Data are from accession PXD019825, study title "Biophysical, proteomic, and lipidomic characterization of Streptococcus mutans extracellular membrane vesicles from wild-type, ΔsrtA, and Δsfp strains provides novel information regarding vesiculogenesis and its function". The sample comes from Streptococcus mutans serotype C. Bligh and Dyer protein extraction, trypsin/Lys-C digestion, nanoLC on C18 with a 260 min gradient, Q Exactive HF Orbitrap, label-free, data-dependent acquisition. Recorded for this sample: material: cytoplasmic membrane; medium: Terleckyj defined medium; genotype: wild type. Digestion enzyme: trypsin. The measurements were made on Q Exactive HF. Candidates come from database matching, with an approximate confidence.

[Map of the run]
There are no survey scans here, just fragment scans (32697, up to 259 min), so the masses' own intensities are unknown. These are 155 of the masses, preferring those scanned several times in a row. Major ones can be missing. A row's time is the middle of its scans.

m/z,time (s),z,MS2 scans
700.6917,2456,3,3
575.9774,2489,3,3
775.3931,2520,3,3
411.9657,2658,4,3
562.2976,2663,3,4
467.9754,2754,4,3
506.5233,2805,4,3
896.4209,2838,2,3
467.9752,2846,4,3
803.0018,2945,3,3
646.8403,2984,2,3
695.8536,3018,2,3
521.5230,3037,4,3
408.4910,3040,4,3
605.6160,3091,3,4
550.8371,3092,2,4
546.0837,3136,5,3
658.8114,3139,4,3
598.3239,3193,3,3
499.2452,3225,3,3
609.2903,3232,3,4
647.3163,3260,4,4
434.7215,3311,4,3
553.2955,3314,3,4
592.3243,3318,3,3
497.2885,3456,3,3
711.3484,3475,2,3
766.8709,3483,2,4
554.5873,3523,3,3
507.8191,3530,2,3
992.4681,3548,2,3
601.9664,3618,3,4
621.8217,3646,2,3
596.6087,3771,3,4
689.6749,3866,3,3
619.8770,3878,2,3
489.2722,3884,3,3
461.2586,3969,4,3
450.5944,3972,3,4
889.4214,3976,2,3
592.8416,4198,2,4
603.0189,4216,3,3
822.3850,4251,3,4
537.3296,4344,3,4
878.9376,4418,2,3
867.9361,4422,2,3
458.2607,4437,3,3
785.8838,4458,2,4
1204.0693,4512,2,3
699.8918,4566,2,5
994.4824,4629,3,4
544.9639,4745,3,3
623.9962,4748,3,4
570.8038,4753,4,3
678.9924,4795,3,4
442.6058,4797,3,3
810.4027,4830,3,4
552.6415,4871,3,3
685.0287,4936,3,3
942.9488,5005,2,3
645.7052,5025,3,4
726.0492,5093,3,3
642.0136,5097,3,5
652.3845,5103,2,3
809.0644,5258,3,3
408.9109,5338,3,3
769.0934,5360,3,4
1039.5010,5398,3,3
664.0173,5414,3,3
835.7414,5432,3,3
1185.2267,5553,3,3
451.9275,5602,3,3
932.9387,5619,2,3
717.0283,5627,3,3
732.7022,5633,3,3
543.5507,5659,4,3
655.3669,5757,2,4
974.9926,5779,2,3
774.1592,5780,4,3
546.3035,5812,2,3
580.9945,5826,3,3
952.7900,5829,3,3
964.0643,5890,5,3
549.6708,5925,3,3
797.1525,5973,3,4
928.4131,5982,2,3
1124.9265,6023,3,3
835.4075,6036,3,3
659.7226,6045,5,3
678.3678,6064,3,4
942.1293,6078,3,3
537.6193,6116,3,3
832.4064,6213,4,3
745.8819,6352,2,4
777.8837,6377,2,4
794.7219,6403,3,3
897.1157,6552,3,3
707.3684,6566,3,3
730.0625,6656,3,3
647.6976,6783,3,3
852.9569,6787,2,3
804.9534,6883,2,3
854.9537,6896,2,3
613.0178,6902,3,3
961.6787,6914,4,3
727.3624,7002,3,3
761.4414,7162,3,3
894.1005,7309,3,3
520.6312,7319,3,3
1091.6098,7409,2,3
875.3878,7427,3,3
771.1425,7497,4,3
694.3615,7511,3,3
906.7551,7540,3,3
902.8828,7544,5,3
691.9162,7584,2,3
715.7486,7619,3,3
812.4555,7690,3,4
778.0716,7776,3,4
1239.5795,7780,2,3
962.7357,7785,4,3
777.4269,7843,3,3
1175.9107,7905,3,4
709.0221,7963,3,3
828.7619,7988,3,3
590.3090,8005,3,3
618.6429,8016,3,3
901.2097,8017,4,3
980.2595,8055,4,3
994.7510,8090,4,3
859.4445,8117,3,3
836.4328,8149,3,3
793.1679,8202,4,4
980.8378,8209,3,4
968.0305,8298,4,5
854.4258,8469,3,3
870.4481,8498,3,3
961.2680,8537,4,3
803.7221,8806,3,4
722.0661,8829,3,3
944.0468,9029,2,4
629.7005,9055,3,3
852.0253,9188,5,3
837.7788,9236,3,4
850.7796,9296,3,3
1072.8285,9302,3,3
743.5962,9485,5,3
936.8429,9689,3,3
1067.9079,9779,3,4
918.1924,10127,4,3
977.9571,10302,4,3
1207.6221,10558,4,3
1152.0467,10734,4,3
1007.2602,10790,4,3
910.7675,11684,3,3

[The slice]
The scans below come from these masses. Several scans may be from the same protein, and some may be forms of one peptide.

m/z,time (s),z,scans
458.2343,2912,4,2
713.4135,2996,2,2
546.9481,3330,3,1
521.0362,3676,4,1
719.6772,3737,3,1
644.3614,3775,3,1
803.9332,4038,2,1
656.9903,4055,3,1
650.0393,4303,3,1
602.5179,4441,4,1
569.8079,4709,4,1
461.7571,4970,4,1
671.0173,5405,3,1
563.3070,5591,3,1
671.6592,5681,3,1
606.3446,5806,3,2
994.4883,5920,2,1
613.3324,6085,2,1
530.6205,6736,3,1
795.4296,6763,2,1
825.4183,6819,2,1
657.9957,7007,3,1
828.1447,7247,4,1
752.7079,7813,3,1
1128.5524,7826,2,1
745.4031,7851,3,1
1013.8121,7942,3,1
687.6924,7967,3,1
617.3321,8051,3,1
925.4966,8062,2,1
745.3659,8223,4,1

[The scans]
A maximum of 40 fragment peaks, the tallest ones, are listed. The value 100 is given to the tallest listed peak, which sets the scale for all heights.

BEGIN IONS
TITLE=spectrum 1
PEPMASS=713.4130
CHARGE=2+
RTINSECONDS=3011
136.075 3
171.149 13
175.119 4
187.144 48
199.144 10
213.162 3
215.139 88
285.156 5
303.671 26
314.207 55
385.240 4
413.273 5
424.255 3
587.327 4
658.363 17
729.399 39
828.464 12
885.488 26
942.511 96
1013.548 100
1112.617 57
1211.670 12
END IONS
Ion assignments: none
Sequence: no reliable match

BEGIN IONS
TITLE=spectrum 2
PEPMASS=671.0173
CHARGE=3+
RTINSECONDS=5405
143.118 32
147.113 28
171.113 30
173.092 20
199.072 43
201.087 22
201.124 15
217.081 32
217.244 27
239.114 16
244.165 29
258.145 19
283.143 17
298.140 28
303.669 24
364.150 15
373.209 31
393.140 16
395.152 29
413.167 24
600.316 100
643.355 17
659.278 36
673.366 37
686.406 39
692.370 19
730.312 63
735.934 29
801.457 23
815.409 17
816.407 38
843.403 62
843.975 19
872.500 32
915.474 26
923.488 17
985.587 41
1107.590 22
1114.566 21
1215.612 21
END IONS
Ion assignments: [(600.316, "b11-NH3 2+"), (143.118, "a2"), (171.113, "b2"), (147.113, "y1"), (1107.590, "y9"), (258.145, "y2-H2O"), (923.488, "y7"), (393.140, "int. NYD")]
Sequence: VAENYDLVALKNYLEEK
Conf.: fairly confident, 90%
Other contenders: -
Likely co-fragmented peptide: HTAAYDALIAEYFTAQVGEEKPEK [z=4] - b2 239.114, y3 373.209, b6 659.278, b7 730.312, y7 816.407, b8 843.403, y8 915.474

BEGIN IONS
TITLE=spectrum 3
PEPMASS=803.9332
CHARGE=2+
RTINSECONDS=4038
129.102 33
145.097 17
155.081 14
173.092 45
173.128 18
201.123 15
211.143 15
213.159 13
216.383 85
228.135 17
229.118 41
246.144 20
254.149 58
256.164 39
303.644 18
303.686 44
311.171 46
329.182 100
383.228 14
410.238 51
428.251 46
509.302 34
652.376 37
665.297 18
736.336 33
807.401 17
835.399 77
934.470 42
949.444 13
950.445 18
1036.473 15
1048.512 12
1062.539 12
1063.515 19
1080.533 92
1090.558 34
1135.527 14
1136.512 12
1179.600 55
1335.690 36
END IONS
Ion assignments: [(329.182, "b4"), (1080.533, "y10"), (254.149, "b3-H2O"), (1179.600, "y11"), (410.238, "b5-H2O"), (311.171, "b4-H2O"), (428.251, "b5"), (173.092, "b2"), (229.118, "y2-NH3"), (256.164, "int. VGV"), (652.376, "y6"), (1335.690, "y13"), (509.302, "b6-H2O"), (246.144, "y2"), (1063.515, "y10-NH3"), (173.128, "int. TV-CO"), (145.097, "a2"), (228.135, "y2-H2O"), (201.123, "int. TV"), (155.081, "b2-H2O"), (213.159, "int. LV"), (1062.539, "y10-H2O")]
Sequence: ATVGVVGNEQHGLVNL
Conf.: fairly confident, 90%
Other contenders: -

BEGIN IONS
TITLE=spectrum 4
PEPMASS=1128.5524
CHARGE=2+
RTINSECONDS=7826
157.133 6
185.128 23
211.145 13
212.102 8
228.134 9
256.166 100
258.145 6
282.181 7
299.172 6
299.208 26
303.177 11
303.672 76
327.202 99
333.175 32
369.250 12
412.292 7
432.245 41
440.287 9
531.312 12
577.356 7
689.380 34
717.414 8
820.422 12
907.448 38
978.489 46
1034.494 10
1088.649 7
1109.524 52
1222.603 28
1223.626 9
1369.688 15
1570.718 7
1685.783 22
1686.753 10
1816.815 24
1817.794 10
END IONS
Ion assignments: [(256.166, "b3"), (327.202, "b4"), (1109.524, "y11"), (978.489, "y10"), (432.245, "y4"), (907.448, "y9"), (689.380, "y7"), (333.175, "y3"), (1222.603, "y12"), (299.208, "a4"), (1816.815, "y17"), (185.128, "int. AL"), (1685.783, "y16"), (1369.688, "y13"), (820.422, "y8"), (369.250, "int. ALAI"), (531.312, "y5"), (1034.494, "b10"), (440.287, "b5"), (412.292, "a5"), (258.145, "y2-H2O"), (157.133, "int. AL-CO")]
Sequence: AALAIMDSNFIMASMGTVVGEK
Conf.: confident, 99%
Other contenders: -

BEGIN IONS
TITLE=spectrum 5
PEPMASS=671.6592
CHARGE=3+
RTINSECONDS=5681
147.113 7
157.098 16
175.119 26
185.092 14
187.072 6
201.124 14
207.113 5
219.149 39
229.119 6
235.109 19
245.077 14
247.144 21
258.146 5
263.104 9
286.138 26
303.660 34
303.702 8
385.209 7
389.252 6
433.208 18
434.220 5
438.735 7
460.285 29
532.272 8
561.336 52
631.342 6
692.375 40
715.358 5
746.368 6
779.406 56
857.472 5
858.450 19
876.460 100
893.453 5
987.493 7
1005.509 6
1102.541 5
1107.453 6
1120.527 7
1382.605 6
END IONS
Ion assignments: [(876.460, "y8"), (779.406, "y7"), (561.336, "y5"), (692.375, "y6"), (219.149, "a2"), (460.285, "y4"), (286.138, "int. VGE"), (175.119, "y1"), (247.144, "b2"), (858.450, "y8-H2O"), (235.109, "int. DF-CO"), (433.208, "b4"), (157.098, "int. VG"), (185.092, "int. PS"), (201.124, "int. EV-CO"), (245.077, "int. DE"), (263.104, "int. DF"), (532.272, "b5"), (987.493, "y9-H2O"), (1120.527, "y10"), (438.735, "y8 2+"), (385.209, "int. VGEV"), (1382.605, "y12"), (229.119, "int. EV"), (389.252, "y3"), (631.342, "b6"), (1005.509, "y9"), (746.368, "b7"), (187.072, "int. GE"), (893.453, "b8"), (1102.541, "y10-H2O")]
Sequence: FVGEVVDFDEPSMTATIR
Conf.: confident, 99%
Other contenders: -

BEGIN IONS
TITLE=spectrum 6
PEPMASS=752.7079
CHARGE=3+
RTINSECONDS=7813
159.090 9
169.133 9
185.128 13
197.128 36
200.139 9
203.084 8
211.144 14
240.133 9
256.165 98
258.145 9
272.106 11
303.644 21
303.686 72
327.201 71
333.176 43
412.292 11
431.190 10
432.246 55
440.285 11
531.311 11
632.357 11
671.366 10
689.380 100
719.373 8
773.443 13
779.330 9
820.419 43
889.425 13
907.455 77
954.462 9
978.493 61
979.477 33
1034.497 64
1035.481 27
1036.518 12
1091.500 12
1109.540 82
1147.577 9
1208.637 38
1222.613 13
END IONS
The same neutral mass as scan 4, at another charge and at about the same time. The peaks in common include that scan's y4, y5, y7, y8, y9, y10, y11 and y12.
Ion assignments: [(689.380, "y7"), (256.165, "b3"), (1109.540, "y11"), (907.455, "y9"), (327.201, "b4"), (1034.497, "b10"), (978.493, "y10"), (432.246, "y4"), (820.419, "y8"), (333.176, "y3"), (185.128, "int. AL"), (1222.613, "y12"), (632.357, "y6"), (440.285, "b5"), (531.311, "y5"), (412.292, "a5"), (671.366, "y7-H2O"), (258.145, "y2-H2O"), (1147.577, "b11"), (203.084, "int. MA")]
Sequence: AALAIMDSNFIMASMGTVVGEK
Conf.: confident, 99%
Other contenders: -

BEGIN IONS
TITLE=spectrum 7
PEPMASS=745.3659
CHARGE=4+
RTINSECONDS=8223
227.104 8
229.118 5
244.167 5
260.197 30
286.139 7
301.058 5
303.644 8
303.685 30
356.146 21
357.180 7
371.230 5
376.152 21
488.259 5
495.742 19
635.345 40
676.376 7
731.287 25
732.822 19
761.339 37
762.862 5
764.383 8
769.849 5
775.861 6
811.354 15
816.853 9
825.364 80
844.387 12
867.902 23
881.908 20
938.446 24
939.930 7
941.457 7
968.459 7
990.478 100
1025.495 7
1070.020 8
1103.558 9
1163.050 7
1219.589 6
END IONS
Ion assignments: none
Sequence: not identified

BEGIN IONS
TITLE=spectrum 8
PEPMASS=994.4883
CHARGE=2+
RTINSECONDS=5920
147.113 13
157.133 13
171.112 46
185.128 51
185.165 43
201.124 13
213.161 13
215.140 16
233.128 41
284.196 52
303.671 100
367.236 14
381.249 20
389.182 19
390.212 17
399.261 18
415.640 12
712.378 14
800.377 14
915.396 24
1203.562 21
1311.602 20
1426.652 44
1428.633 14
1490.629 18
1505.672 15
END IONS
Ion assignments: [(185.128, "b2"), (1426.652, "y13-CH4SO"), (1203.562, "y10"), (381.249, "b4-H2O"), (1490.629, "y13"), (399.261, "b4"), (712.378, "y6"), (147.113, "y1"), (157.133, "a2")]
Sequence: LAITVDGDSFQEM(ox)FTGIK
Conf.: fairly confident, 90%
Other contenders: -

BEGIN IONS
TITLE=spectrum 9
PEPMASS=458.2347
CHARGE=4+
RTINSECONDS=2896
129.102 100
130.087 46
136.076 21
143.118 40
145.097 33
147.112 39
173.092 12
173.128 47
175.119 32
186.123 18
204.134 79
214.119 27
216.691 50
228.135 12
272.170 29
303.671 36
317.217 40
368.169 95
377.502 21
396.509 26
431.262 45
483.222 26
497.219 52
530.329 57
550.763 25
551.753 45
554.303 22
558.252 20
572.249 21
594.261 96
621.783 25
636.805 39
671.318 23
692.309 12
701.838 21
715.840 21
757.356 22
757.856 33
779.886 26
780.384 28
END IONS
Ion assignments: [(129.102, "y1-H2O"), (594.261, "b12 2+"), (204.134, "y2"), (530.329, "y5"), (130.087, "y1-NH3"), (431.262, "y4"), (317.217, "y3"), (147.112, "y1"), (757.856, "b15 2+ isotope"), (145.097, "a2"), (780.384, "y15 2+ isotope"), (779.886, "y15 2+"), (757.356, "b15 2+"), (701.838, "y13 2+"), (186.123, "y2-H2O"), (173.092, "b2")]
Sequence: ATVGVVGNEQHGLVNLGK and a calcium ion in place of two protons (+37.947 Da), position not fixed by the fragments
Conf.: fairly confident, 90%
Other contenders: -

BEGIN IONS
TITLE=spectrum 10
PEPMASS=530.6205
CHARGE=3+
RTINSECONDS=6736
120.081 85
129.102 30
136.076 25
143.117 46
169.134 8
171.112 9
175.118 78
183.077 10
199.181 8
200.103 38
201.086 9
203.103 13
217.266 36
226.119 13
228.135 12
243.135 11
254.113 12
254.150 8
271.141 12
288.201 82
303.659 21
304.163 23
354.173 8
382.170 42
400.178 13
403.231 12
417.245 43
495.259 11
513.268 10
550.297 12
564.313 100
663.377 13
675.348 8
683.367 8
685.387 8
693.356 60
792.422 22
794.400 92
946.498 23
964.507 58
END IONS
Ion assignments: [(564.313, "y4"), (794.400, "y6"), (120.081, "immonium F"), (175.118, "y1"), (693.356, "y5"), (964.507, "y8"), (143.117, "int. LG-CO"), (417.245, "y3"), (382.170, "b4-H2O"), (200.103, "int. AQ"), (946.498, "y8-H2O"), (304.163, "y2"), (400.178, "b4"), (271.141, "int. AAQ"), (254.113, "b3-H2O"), (495.259, "b5-H2O"), (243.135, "int. LE"), (513.268, "b5"), (183.077, "b2-H2O"), (171.112, "int. LG"), (201.086, "b2"), (675.348, "y5-H2O"), (683.367, "b7")]
Sequence: EAAQILGLTEFLER
Conf.: confident, 99%
Other contenders: -

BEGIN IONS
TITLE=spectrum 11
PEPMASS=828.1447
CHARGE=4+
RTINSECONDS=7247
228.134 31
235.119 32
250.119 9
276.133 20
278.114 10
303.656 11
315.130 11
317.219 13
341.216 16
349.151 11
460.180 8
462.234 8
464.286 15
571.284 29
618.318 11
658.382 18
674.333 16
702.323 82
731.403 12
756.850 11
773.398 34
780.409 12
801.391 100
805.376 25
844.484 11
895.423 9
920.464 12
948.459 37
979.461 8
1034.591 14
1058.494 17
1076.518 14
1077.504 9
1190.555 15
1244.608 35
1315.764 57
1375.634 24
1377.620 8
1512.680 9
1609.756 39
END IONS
Ion assignments: [(801.391, "b7"), (702.323, "b6"), (1609.756, "y14"), (948.459, "b8"), (1244.608, "y11"), (773.398, "a7"), (235.119, "int. PH"), (571.284, "b5"), (805.376, "y14 2+"), (1375.634, "y12"), (276.133, "int. FQ"), (1058.494, "y9"), (674.333, "a6"), (1190.555, "b10"), (464.286, "y4"), (1076.518, "b9"), (317.219, "y3"), (920.464, "a8"), (780.409, "y7"), (349.151, "int. NYA"), (756.850, "y13 2+"), (278.114, "int. NY"), (250.119, "int. NY-CO"), (895.423, "y8"), (1512.680, "y13"), (462.234, "int. NYAL")]
Sequence: DRDIAMVFQNYALYPHMSVYDNMAFGLK
Conf.: confident, 99%
Other contenders: -

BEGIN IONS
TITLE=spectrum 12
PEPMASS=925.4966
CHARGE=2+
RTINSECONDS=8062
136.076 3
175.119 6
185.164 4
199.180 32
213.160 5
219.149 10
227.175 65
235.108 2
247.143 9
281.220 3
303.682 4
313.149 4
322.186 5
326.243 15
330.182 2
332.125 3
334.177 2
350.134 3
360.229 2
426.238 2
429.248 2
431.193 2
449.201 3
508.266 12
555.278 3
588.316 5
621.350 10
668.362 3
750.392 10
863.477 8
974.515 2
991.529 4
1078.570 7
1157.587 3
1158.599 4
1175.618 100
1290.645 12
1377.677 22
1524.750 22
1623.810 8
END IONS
Ion assignments: [(1175.618, "y9"), (227.175, "b2"), (199.180, "a2"), (1377.677, "y11"), (1524.750, "y12"), (326.243, "b3"), (1290.645, "y10"), (508.266, "y3"), (750.392, "y5"), (219.149, "int. VF-CO"), (621.350, "y4"), (247.143, "int. VF"), (1623.810, "y13"), (863.477, "y6"), (1078.570, "y8"), (175.119, "y1"), (322.186, "y2"), (588.316, "y9 2+"), (213.160, "int. LV"), (991.529, "y7"), (1158.599, "y9-NH3"), (185.164, "int. LV-CO"), (313.149, "int. PSQ"), (449.201, "int. VFSD"), (350.134, "int. FSD"), (332.125, "int. FSD-H2O"), (555.278, "int. PSQIE"), (668.362, "int. PSQIEI"), (360.229, "int. LVF"), (235.108, "int. FS"), (974.515, "y7-NH3"), (334.177, "int. VFS")]
Sequence: ILVFSDPSQIEIWFR
Conf.: confident, 99%
Other contenders: -

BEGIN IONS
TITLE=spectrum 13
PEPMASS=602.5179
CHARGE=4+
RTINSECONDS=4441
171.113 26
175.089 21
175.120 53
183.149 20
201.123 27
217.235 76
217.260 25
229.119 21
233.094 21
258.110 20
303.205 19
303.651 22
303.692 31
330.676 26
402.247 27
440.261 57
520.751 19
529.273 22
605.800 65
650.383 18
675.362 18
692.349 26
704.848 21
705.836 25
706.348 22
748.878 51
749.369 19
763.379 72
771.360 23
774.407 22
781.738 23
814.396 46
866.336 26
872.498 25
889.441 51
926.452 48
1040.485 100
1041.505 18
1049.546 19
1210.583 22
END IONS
Ion assignments: [(1040.485, "y9"), (763.379, "y7"), (605.800, "y11 2+"), (440.261, "y4"), (926.452, "y8"), (866.336, "b8"), (692.349, "y6"), (705.836, "y13 2+"), (771.360, "y14 2+"), (1210.583, "y11"), (258.110, "int. AEG"), (520.751, "y9 2+"), (303.205, "y3")]
Sequence: AGNFSMEEMAEGINYAHDHGVK
Conf.: fairly confident, 90%
Other contenders: -

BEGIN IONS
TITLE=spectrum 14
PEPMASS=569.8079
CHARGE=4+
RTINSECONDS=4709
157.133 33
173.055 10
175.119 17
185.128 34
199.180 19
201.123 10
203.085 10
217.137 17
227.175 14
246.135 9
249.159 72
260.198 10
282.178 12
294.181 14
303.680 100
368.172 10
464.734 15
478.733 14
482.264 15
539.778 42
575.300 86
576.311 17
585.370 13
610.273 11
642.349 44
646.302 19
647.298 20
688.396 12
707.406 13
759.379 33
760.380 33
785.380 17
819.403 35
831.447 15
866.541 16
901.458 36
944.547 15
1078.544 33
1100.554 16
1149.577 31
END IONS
Ion assignments: [(575.300, "y11 2+"), (539.778, "y10 2+"), (901.458, "b9"), (759.379, "b7"), (1078.544, "y10"), (1149.577, "y11"), (646.302, "b6"), (482.264, "y9 2+"), (294.181, "y2"), (707.406, "y6")]
Sequence: ASKTEEIAALLAN(deam)GAQADKVFK
Conf.: fairly confident, 90%
Other contenders: -

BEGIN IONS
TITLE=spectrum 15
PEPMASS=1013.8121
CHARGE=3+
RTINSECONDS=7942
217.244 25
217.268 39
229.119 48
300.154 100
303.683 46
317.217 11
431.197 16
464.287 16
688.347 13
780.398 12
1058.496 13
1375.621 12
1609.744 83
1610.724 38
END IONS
Ion assignments: [(300.154, "b3"), (1609.744, "y14"), (229.119, "b2"), (464.287, "y4"), (431.197, "b4"), (1058.496, "y9"), (1375.621, "y12"), (780.398, "y7"), (317.217, "y3")]
Sequence: DIAMVFQNYALYPHMSVYDNMAFGLK picked at isotope +1
Conf.: leaning, 80%
Other contenders: DIAMVFQN(deam)YALYPHMSVYDNMAFGLK [doubtful, 5%]
The extra dalton could be deamidation or an isotope peak.

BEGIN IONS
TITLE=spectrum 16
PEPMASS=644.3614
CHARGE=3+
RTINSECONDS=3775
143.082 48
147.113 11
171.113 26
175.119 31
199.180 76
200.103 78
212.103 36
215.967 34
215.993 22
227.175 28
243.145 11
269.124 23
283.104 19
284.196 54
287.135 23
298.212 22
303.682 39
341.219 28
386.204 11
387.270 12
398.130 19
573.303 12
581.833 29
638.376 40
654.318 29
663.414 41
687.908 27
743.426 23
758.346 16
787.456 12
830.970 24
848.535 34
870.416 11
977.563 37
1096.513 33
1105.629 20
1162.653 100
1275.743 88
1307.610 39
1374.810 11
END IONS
Ion assignments: [(1162.653, "y10"), (1275.743, "y11"), (200.103, "b3"), (199.180, "int. IL-CO"), (143.082, "b2"), (663.414, "y5"), (638.376, "y11 2+"), (848.535, "y7"), (175.119, "y1"), (581.833, "y10 2+"), (227.175, "int. IL"), (341.219, "int. QVL"), (687.908, "y12 2+"), (171.113, "int. LG"), (830.970, "y15 2+"), (287.135, "int. SAQ"), (269.124, "int. SAQ-H2O"), (743.426, "y13-NH3 2+"), (1105.629, "y9"), (387.270, "y3"), (787.456, "y14 2+"), (1374.810, "y12"), (386.204, "int. SAQV")]
Sequence: AAGASAQVLGQEGKYILVR
Conf.: confident, 99%
Other contenders: -

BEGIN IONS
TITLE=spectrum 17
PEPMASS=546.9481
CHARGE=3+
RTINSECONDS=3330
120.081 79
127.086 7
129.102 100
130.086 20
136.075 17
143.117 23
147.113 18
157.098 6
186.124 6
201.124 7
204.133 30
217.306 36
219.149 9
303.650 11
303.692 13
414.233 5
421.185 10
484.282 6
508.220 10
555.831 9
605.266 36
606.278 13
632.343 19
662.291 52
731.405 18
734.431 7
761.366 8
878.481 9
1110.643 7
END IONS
Ion assignments: [(129.102, "y1-H2O"), (120.081, "immonium F"), (662.291, "y7"), (605.266, "y6"), (204.133, "y2"), (130.086, "y1-NH3"), (632.343, "b5"), (731.405, "b6"), (147.113, "y1"), (508.220, "y5"), (421.185, "y4"), (878.481, "b7"), (761.366, "y8"), (186.124, "y2-H2O"), (157.098, "int. VG")]
Sequence: NKEFIVFVGPSGC(cam)GK
Conf.: confident, 99%
Other contenders: -

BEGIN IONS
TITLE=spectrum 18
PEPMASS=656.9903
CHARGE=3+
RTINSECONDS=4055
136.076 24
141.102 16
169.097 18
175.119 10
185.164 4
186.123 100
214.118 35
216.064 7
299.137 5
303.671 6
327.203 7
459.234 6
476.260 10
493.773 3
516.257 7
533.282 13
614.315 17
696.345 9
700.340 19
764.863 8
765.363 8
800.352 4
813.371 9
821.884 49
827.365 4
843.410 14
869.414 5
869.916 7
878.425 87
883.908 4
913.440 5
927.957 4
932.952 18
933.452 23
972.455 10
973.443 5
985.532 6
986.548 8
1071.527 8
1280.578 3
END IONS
Ion assignments: [(186.123, "a2"), (878.425, "y15 2+"), (821.884, "y14 2+"), (214.118, "b2"), (136.076, "immonium Y"), (700.340, "y12 2+"), (614.315, "y10 2+"), (843.410, "y7"), (533.282, "y5"), (972.455, "y8"), (476.260, "y4"), (175.119, "y1"), (696.345, "y6"), (813.371, "y14-NH3 2+"), (1071.527, "y9"), (765.363, "y13 2+ isotope"), (764.863, "y13 2+"), (327.203, "b3"), (516.257, "y5-NH3"), (869.916, "y15-NH3 2+"), (459.234, "y4-NH3"), (869.414, "y15-H2O 2+"), (927.957, "y16 2+")]
Sequence: NVINEGDRVEFYGPGFR
Conf.: confident, 99%
Other contenders: -

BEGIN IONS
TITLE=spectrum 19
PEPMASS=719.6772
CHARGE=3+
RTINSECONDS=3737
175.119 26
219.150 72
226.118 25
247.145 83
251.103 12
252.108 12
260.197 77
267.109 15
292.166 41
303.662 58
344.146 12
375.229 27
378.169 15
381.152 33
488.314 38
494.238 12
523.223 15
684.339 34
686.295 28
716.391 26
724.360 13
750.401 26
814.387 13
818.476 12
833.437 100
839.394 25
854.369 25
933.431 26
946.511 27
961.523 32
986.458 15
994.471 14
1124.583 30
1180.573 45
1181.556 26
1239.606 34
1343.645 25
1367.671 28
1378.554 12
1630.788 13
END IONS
Ion assignments: [(260.197, "y2"), (1180.573, "y10"), (292.166, "b2"), (488.314, "y4"), (375.229, "y3"), (750.401, "y6"), (933.431, "y16 2+"), (1343.645, "y11"), (523.223, "int. PNSSH"), (994.471, "y8"), (814.387, "b7"), (344.146, "int. VED")]
Sequence: KYPNSSHYSVEDFDLDIK
Conf.: fairly confident, 90%
Other contenders: -

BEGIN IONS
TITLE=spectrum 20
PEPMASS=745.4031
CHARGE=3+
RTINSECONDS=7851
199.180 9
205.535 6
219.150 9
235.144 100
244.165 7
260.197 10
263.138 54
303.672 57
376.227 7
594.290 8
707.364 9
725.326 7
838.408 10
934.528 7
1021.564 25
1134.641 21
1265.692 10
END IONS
Ion assignments: [(235.144, "a2"), (263.138, "b2"), (1021.564, "y10"), (1134.641, "y11"), (1265.692, "y12"), (260.197, "y2"), (934.528, "y9"), (376.227, "b3")]
Sequence: VYIIDEVHMLSTGAFNALLK
Conf.: fairly confident, 90%
Other contenders: -

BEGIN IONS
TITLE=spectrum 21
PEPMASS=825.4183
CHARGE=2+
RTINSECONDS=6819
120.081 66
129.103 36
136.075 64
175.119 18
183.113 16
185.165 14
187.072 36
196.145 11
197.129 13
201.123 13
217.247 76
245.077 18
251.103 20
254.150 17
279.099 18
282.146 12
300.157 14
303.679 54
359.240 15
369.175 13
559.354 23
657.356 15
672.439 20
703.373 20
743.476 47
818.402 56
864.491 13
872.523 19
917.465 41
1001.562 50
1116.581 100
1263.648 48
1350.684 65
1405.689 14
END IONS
Ion assignments: [(1116.581, "y10"), (120.081, "immonium F"), (1350.684, "y12"), (1001.562, "y9"), (1263.648, "y11"), (743.476, "y7"), (187.072, "b2"), (559.354, "y5"), (672.439, "y6"), (872.523, "y8"), (245.077, "int. DE"), (175.119, "y1"), (183.113, "int. LS-H2O"), (359.240, "y3"), (300.157, "b3"), (369.175, "b4-H2O"), (201.123, "int. LS"), (282.146, "b3-H2O")]
Sequence: EGLSFDEEALSLIAR
Conf.: fairly confident, 90%
Other contenders: -

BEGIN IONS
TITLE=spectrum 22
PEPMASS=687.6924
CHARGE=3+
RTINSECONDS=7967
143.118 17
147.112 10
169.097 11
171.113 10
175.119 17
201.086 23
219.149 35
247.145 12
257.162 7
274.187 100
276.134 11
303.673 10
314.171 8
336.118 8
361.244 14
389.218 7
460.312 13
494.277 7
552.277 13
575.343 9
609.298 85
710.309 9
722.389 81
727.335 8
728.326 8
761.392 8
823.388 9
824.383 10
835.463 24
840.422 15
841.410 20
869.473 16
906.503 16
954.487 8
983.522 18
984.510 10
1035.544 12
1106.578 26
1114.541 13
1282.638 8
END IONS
Ion assignments: [(219.149, "a2"), (983.522, "y8"), (869.473, "y7"), (361.244, "y3"), (460.312, "y4"), (1114.541, "y9"), (247.145, "b2"), (276.134, "int. AGF"), (147.112, "y1"), (575.343, "y5"), (1282.638, "y11"), (761.392, "b8-H2O"), (389.218, "int. AGFI")]
Sequence: FVAGFIGSPAMNFFDVTIK
Conf.: fairly confident, 90%
Other contenders: -
Likely co-fragmented peptide: AVDNVNNIIAEALIGYDVR [z=3] - b2 171.113, y1 175.119, y2 274.187, y4 552.277, y5 609.298, b7 727.335, y7 835.463, b8 840.422, y8 906.503, y9 1035.544, y10 1106.578

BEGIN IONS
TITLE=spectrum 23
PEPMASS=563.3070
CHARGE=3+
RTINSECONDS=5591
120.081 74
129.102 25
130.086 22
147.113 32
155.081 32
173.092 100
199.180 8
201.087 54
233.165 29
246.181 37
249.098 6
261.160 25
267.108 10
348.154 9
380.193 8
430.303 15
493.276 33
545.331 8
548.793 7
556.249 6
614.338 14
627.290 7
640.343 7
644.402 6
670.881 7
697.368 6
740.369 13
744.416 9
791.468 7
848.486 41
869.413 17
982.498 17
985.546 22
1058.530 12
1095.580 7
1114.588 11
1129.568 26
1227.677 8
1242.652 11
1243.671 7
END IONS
Ion assignments: [(173.092, "a2"), (120.081, "immonium F"), (201.087, "b2"), (848.486, "y8"), (246.181, "y2"), (493.276, "y9 2+"), (147.113, "y1"), (233.165, "int. FL-CO"), (261.160, "int. FL"), (129.102, "y1-H2O"), (985.546, "y9"), (130.086, "y1-NH3"), (430.303, "y4"), (614.338, "y11 2+"), (1114.588, "y10"), (267.108, "int. EH"), (348.154, "b3"), (744.416, "y13 2+"), (1227.677, "y11"), (545.331, "y5"), (380.193, "int. LEH"), (670.881, "y12 2+"), (791.468, "y7"), (548.793, "y10-H2O 2+"), (249.098, "int. EH-H2O"), (644.402, "y6")]
Sequence: AEFLLEHGFVDAIVK
Conf.: confident, 99%
Other contenders: -

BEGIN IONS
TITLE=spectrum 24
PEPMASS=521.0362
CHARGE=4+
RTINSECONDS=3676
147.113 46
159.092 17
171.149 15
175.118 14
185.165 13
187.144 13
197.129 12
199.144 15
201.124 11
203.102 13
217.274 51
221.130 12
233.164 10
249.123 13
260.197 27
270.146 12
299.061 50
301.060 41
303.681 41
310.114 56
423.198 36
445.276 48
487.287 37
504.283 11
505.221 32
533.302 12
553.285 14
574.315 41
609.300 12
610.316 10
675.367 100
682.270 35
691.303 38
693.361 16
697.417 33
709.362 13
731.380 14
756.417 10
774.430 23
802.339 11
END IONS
Ion assignments: [(675.367, "y6"), (310.114, "b3"), (445.276, "y4"), (147.113, "y1"), (574.315, "y5"), (423.198, "b4"), (260.197, "y2"), (774.430, "y7"), (553.285, "b11-H2O 2+"), (609.300, "b6"), (201.124, "int. VT"), (610.316, "b12-NH3 2+"), (756.417, "y7-H2O")]
Sequence: DGHLVSKDGLTIAVTEGQLK
Conf.: fairly confident, 90%
Other contenders: -

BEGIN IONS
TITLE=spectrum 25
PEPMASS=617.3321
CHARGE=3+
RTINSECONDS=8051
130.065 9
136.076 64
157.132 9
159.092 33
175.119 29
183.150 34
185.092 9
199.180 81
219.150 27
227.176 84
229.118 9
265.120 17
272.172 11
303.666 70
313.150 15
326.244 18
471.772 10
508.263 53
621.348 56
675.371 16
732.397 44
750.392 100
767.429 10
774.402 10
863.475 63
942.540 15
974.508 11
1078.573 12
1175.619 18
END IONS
The same neutral mass as scan 12, in a different charge state and at about the same time. Shared peaks include scan 12's b3, y1, y3, y4, y5, y6, y8 and y9.
Ion assignments: [(750.392, "y5"), (227.176, "b2"), (199.180, "a2"), (863.475, "y6"), (621.348, "y4"), (508.263, "y3"), (159.092, "immonium W"), (175.119, "y1"), (326.244, "b3"), (1175.619, "y9"), (675.371, "b6"), (313.150, "int. PSQ"), (1078.573, "y8"), (974.508, "y7-NH3"), (185.092, "int. PS")]
Sequence: ILVFSDPSQIEIWFR
Conf.: confident, 99%
Other contenders: -

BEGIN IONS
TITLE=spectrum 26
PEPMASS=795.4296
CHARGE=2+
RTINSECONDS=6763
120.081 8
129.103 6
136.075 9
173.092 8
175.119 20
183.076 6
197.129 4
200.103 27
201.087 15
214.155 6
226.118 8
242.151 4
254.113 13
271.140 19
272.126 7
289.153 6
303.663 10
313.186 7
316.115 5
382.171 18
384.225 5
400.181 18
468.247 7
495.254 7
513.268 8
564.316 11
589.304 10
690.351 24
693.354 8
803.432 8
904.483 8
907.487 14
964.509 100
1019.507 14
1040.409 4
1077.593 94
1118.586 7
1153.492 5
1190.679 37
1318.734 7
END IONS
The same neutral mass as scan 10, in a different charge state and at about the same time. The peaks in common include scan 10's b2, b4, b5, y1, y4, y5 and y8.
Ion assignments: [(964.509, "y8"), (1077.593, "y9"), (1190.679, "y10"), (200.103, "int. AQ"), (175.119, "y1"), (271.140, "int. AAQ"), (400.181, "b4"), (382.171, "b4-H2O"), (201.087, "b2"), (907.487, "y7"), (254.113, "b3-H2O"), (564.316, "y4"), (693.354, "y5"), (513.268, "b5"), (173.092, "a2"), (120.081, "immonium F"), (1318.734, "y11"), (495.254, "b5-H2O"), (313.186, "int. AQI"), (272.126, "b3"), (183.076, "b2-H2O"), (214.155, "int. QI-CO"), (384.225, "int. AAQI"), (242.151, "int. QI")]
Sequence: EAAQILGLTEFLER
Conf.: confident, 99%
Other contenders: -

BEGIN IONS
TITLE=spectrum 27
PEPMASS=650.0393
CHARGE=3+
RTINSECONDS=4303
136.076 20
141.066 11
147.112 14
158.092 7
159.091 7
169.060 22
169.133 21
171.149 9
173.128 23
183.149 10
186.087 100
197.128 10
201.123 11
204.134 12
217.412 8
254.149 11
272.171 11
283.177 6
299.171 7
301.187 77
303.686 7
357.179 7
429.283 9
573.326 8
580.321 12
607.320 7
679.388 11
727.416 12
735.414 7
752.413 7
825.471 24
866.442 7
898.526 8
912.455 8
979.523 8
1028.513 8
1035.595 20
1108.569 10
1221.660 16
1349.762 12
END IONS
Ion assignments: [(186.087, "b2"), (301.187, "y3"), (825.471, "y15 2+"), (169.060, "b2-NH3"), (169.133, "int. PV-CO"), (1035.595, "y9"), (147.112, "y1"), (204.134, "y2"), (727.416, "y13 2+"), (254.149, "int. PVG"), (197.128, "int. PV"), (429.283, "y4"), (299.171, "b3"), (158.092, "a2"), (357.179, "int. NIE"), (283.177, "y3-H2O")]
Sequence: ANIPVGTFIHNIELKPGK
Conf.: confident, 99%
Other contenders: -

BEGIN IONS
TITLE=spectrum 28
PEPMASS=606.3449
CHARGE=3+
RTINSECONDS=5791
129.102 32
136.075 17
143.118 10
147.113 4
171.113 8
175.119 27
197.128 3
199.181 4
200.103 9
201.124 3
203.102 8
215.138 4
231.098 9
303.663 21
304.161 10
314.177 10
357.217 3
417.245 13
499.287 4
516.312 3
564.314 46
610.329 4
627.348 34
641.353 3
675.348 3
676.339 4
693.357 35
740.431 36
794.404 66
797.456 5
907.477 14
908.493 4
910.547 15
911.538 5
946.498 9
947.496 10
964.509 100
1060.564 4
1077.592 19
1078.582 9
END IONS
Against scan 26, this peptide measures about 227.17 Da heavier. The peaks in common include scan 26's y1, y4, y5, y8 and y9. Moved by the same mass: that scan's b3 to 499.287 (b5 here), b4 to 627.348 (b6 here), b5 to 740.431 (b7 here).
Ion assignments: [(964.509, "y8"), (794.404, "y6"), (564.314, "y4"), (740.431, "b7"), (693.357, "y5"), (627.348, "b6"), (175.119, "y1"), (1077.592, "y9"), (417.245, "y3"), (304.161, "y2"), (947.496, "y8-H2O isotope"), (143.118, "int. LG-CO"), (314.177, "b6 2+"), (200.103, "int. AQ"), (231.098, "int. TE"), (946.498, "y8-H2O"), (203.102, "int. TE-CO"), (171.113, "int. LG"), (499.287, "b5"), (1060.564, "y9-NH3"), (215.138, "int. LT"), (197.128, "int. LT-H2O"), (675.348, "y5-H2O"), (357.217, "b3")]
Sequence: VKEAAQILGLTEFLER
Conf.: confident, 98%
Other contenders: -

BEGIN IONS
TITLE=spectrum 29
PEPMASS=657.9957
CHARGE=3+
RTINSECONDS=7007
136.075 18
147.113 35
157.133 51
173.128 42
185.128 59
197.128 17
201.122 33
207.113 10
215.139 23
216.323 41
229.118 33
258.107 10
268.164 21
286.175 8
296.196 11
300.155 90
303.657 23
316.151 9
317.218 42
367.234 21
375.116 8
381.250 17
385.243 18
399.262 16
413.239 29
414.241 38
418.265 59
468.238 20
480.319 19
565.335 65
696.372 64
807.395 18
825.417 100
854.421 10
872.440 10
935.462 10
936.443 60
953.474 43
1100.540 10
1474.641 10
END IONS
Relative to scan 8, the neutral mass is about 16.00 Da lighter. Recurring here: that scan's b2, b4 and y1. Shifted by that mass: that scan's y6 to 696.372, y13 to 1474.641.
Ion assignments: [(825.417, "y7"), (565.335, "y5"), (696.372, "y6"), (936.443, "y8-NH3"), (418.265, "y4"), (185.128, "b2"), (157.133, "a2"), (953.474, "y8"), (317.218, "y3"), (147.113, "y1"), (201.122, "y4-NH3 2+"), (215.139, "int. IT"), (268.164, "int. AIT-H2O"), (468.238, "y8-H2O 2+"), (480.319, "b5-H2O"), (385.243, "int. AITV"), (197.128, "int. IT-H2O"), (381.250, "b4-H2O"), (399.262, "b4"), (935.462, "y8-H2O"), (854.421, "b9-H2O"), (1100.540, "y9"), (258.107, "int. QE"), (1474.641, "y13"), (872.440, "b9"), (316.151, "int. TVD"), (286.175, "int. AIT"), (375.116, "int. DGDS")]
Sequence: LAITVDGDSFQEMFTGIK
Conf.: confident, 98%
Other contenders: -

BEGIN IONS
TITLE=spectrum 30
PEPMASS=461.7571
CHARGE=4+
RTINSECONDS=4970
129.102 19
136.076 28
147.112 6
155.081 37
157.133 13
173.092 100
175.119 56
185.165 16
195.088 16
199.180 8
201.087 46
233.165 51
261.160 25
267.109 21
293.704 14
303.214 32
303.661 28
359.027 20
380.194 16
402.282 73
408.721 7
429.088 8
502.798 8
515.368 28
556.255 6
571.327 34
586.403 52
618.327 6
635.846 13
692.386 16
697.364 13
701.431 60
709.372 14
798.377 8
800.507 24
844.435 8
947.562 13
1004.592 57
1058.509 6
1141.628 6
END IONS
Compared with scan 23, this peptide measures about 156.10 Da heavier. The peaks in common include scan 23's b2. Shifted by that mass: that scan's y1 to 303.214 (y2 here), y2 to 402.282 (y3 here), y4 to 586.403 (y5 here), y5 to 701.431 (y6 here), y6 to 800.507 (y7 here).
Ion assignments: [(173.092, "a2"), (402.282, "y3"), (701.431, "y6"), (1004.592, "y9"), (175.119, "y1"), (586.403, "y5"), (233.165, "int. FL-CO"), (201.087, "b2"), (571.327, "y10 2+"), (303.214, "y2"), (515.368, "y4"), (261.160, "int. FL"), (800.507, "y7"), (267.109, "int. EH"), (195.088, "int. HG"), (692.386, "y12 2+"), (380.194, "int. LEH"), (293.704, "y5 2+"), (635.846, "y11 2+"), (947.562, "y8"), (502.798, "y9 2+"), (1141.628, "y10")]
Sequence: AEFLLEHGFVDAIVKR
Conf.: confident, 99%
Other contenders: -

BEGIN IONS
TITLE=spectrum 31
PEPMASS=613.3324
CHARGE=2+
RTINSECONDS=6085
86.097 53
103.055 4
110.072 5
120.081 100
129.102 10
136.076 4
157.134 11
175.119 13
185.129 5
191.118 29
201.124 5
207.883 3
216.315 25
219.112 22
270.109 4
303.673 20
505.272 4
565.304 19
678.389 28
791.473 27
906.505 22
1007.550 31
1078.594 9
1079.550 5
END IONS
Ion assignments: [(120.081, "immonium F"), (86.097, "immonium L/I"), (1007.550, "y8"), (191.118, "a2"), (678.389, "y5"), (791.473, "y6"), (219.112, "b2"), (906.505, "y7"), (565.304, "y4"), (175.119, "y1"), (1078.594, "y9"), (136.076, "immonium Y")]
Sequence: FATDLLNYLR
Conf.: confident, 99%
Other contenders: -

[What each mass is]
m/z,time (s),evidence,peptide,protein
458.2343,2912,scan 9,"ATVGVVGNEQHGLVNLGK, carrying a calcium ion in place of two protons (+37.947 Da) at an undetermined site",rplB
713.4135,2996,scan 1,unassigned,-
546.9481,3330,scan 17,NKEFIVFVGPSGC(cam)GK,msmK
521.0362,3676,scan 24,DGHLVSKDGLTIAVTEGQLK,msmK
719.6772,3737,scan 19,KYPNSSHYSVEDFDLDIK,msmK
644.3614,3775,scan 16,AAGASAQVLGQEGKYILVR,rplB
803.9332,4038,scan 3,ATVGVVGNEQHGLVNL,rplB
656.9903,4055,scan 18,NVINEGDRVEFYGPGFR,Collagenase (Q6DUC7)
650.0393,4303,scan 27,ANIPVGTFIHNIELKPGK,rplB
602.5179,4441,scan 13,AGNFSMEEMAEGINYAHDHGVK,Collagenase (Q6DUC7)
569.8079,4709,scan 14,ASKTEEIAALLAN(deam)GAQADKVFK,CppA family protein (A0AAX1K0A5)
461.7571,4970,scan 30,AEFLLEHGFVDAIVKR,accD
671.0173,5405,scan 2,VAENYDLVALKNYLEEK,CppA family protein (A0AAX1K0A5)
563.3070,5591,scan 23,AEFLLEHGFVDAIVK,accD
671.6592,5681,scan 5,FVGEVVDFDEPSMTATIR,Collagenase (Q6DUC7)
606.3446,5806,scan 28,VKEAAQILGLTEFLER,msmK
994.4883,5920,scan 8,LAITVDGDSFQEM(ox)FTGIK,accD
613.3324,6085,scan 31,FATDLLNYLR,dnaX
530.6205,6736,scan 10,EAAQILGLTEFLER,msmK
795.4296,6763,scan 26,EAAQILGLTEFLER,msmK
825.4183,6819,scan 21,EGLSFDEEALSLIAR,dnaX
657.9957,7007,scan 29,LAITVDGDSFQEMFTGIK,accD
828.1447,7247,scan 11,DRDIAMVFQNYALYPHMSVYDNMAFGLK,msmK
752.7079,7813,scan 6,AALAIMDSNFIMASMGTVVGEK,accD
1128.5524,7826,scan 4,AALAIMDSNFIMASMGTVVGEK,accD
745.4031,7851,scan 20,VYIIDEVHMLSTGAFNALLK,dnaX
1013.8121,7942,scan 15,DIAMVFQNYALYPHMSVYDNMAFGLK picked at isotope +1 (uncertain),msmK
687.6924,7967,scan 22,FVAGFIGSPAMNFFDVTIK,msmK
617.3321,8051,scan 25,ILVFSDPSQIEIWFR,CppA family protein (A0AAX1K0A5)
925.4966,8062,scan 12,ILVFSDPSQIEIWFR,CppA family protein (A0AAX1K0A5)
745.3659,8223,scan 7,unassigned,-

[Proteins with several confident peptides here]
- Scans 2, 12, 14 and 25: 3 peptides of CppA family protein (IGS65_005875, A0AAX1K0A5). These scans cover residues 80-101, 207-223 and 235-249 of its 252 residues.
- Scans 3, 9, 16 and 27: 4 peptides of Large ribosomal subunit protein uL2 (rplB, A0AAX1K108). These scans cover residues 133-150, 157-175 and 190-207 of its 277 residues.
- Scans 4, 6, 8, 23, 29 and 30: 4 peptides of Acetyl-coenzyme A carboxylase carboxyl transferase subunit beta (accD, Q8DSP0). These scans cover residues 71-88, 127-148 and 255-270 of its 288 residues.
- Scans 5, 13 and 18: 3 peptides of Collagenase (Q6DUC7). These scans cover residues 44-65, 329-346 and 349-365 of its 428 residues.
- Scans 10, 11, 15, 17, 19, 22, 24, 26 and 28: 8 peptides of Multiple sugar-binding transport ATP-binding protein MsmK (msmK, Q00752). These scans cover residues 12-44, 76-103, 116-131 and 241-279 of its 377 residues.
- Scans 20, 21 and 31: 3 peptides of DNA-directed DNA polymerase (dnaX, A0AAX1K2P3). These scans cover residues 121-140, 193-207 and 281-290 of its 558 residues.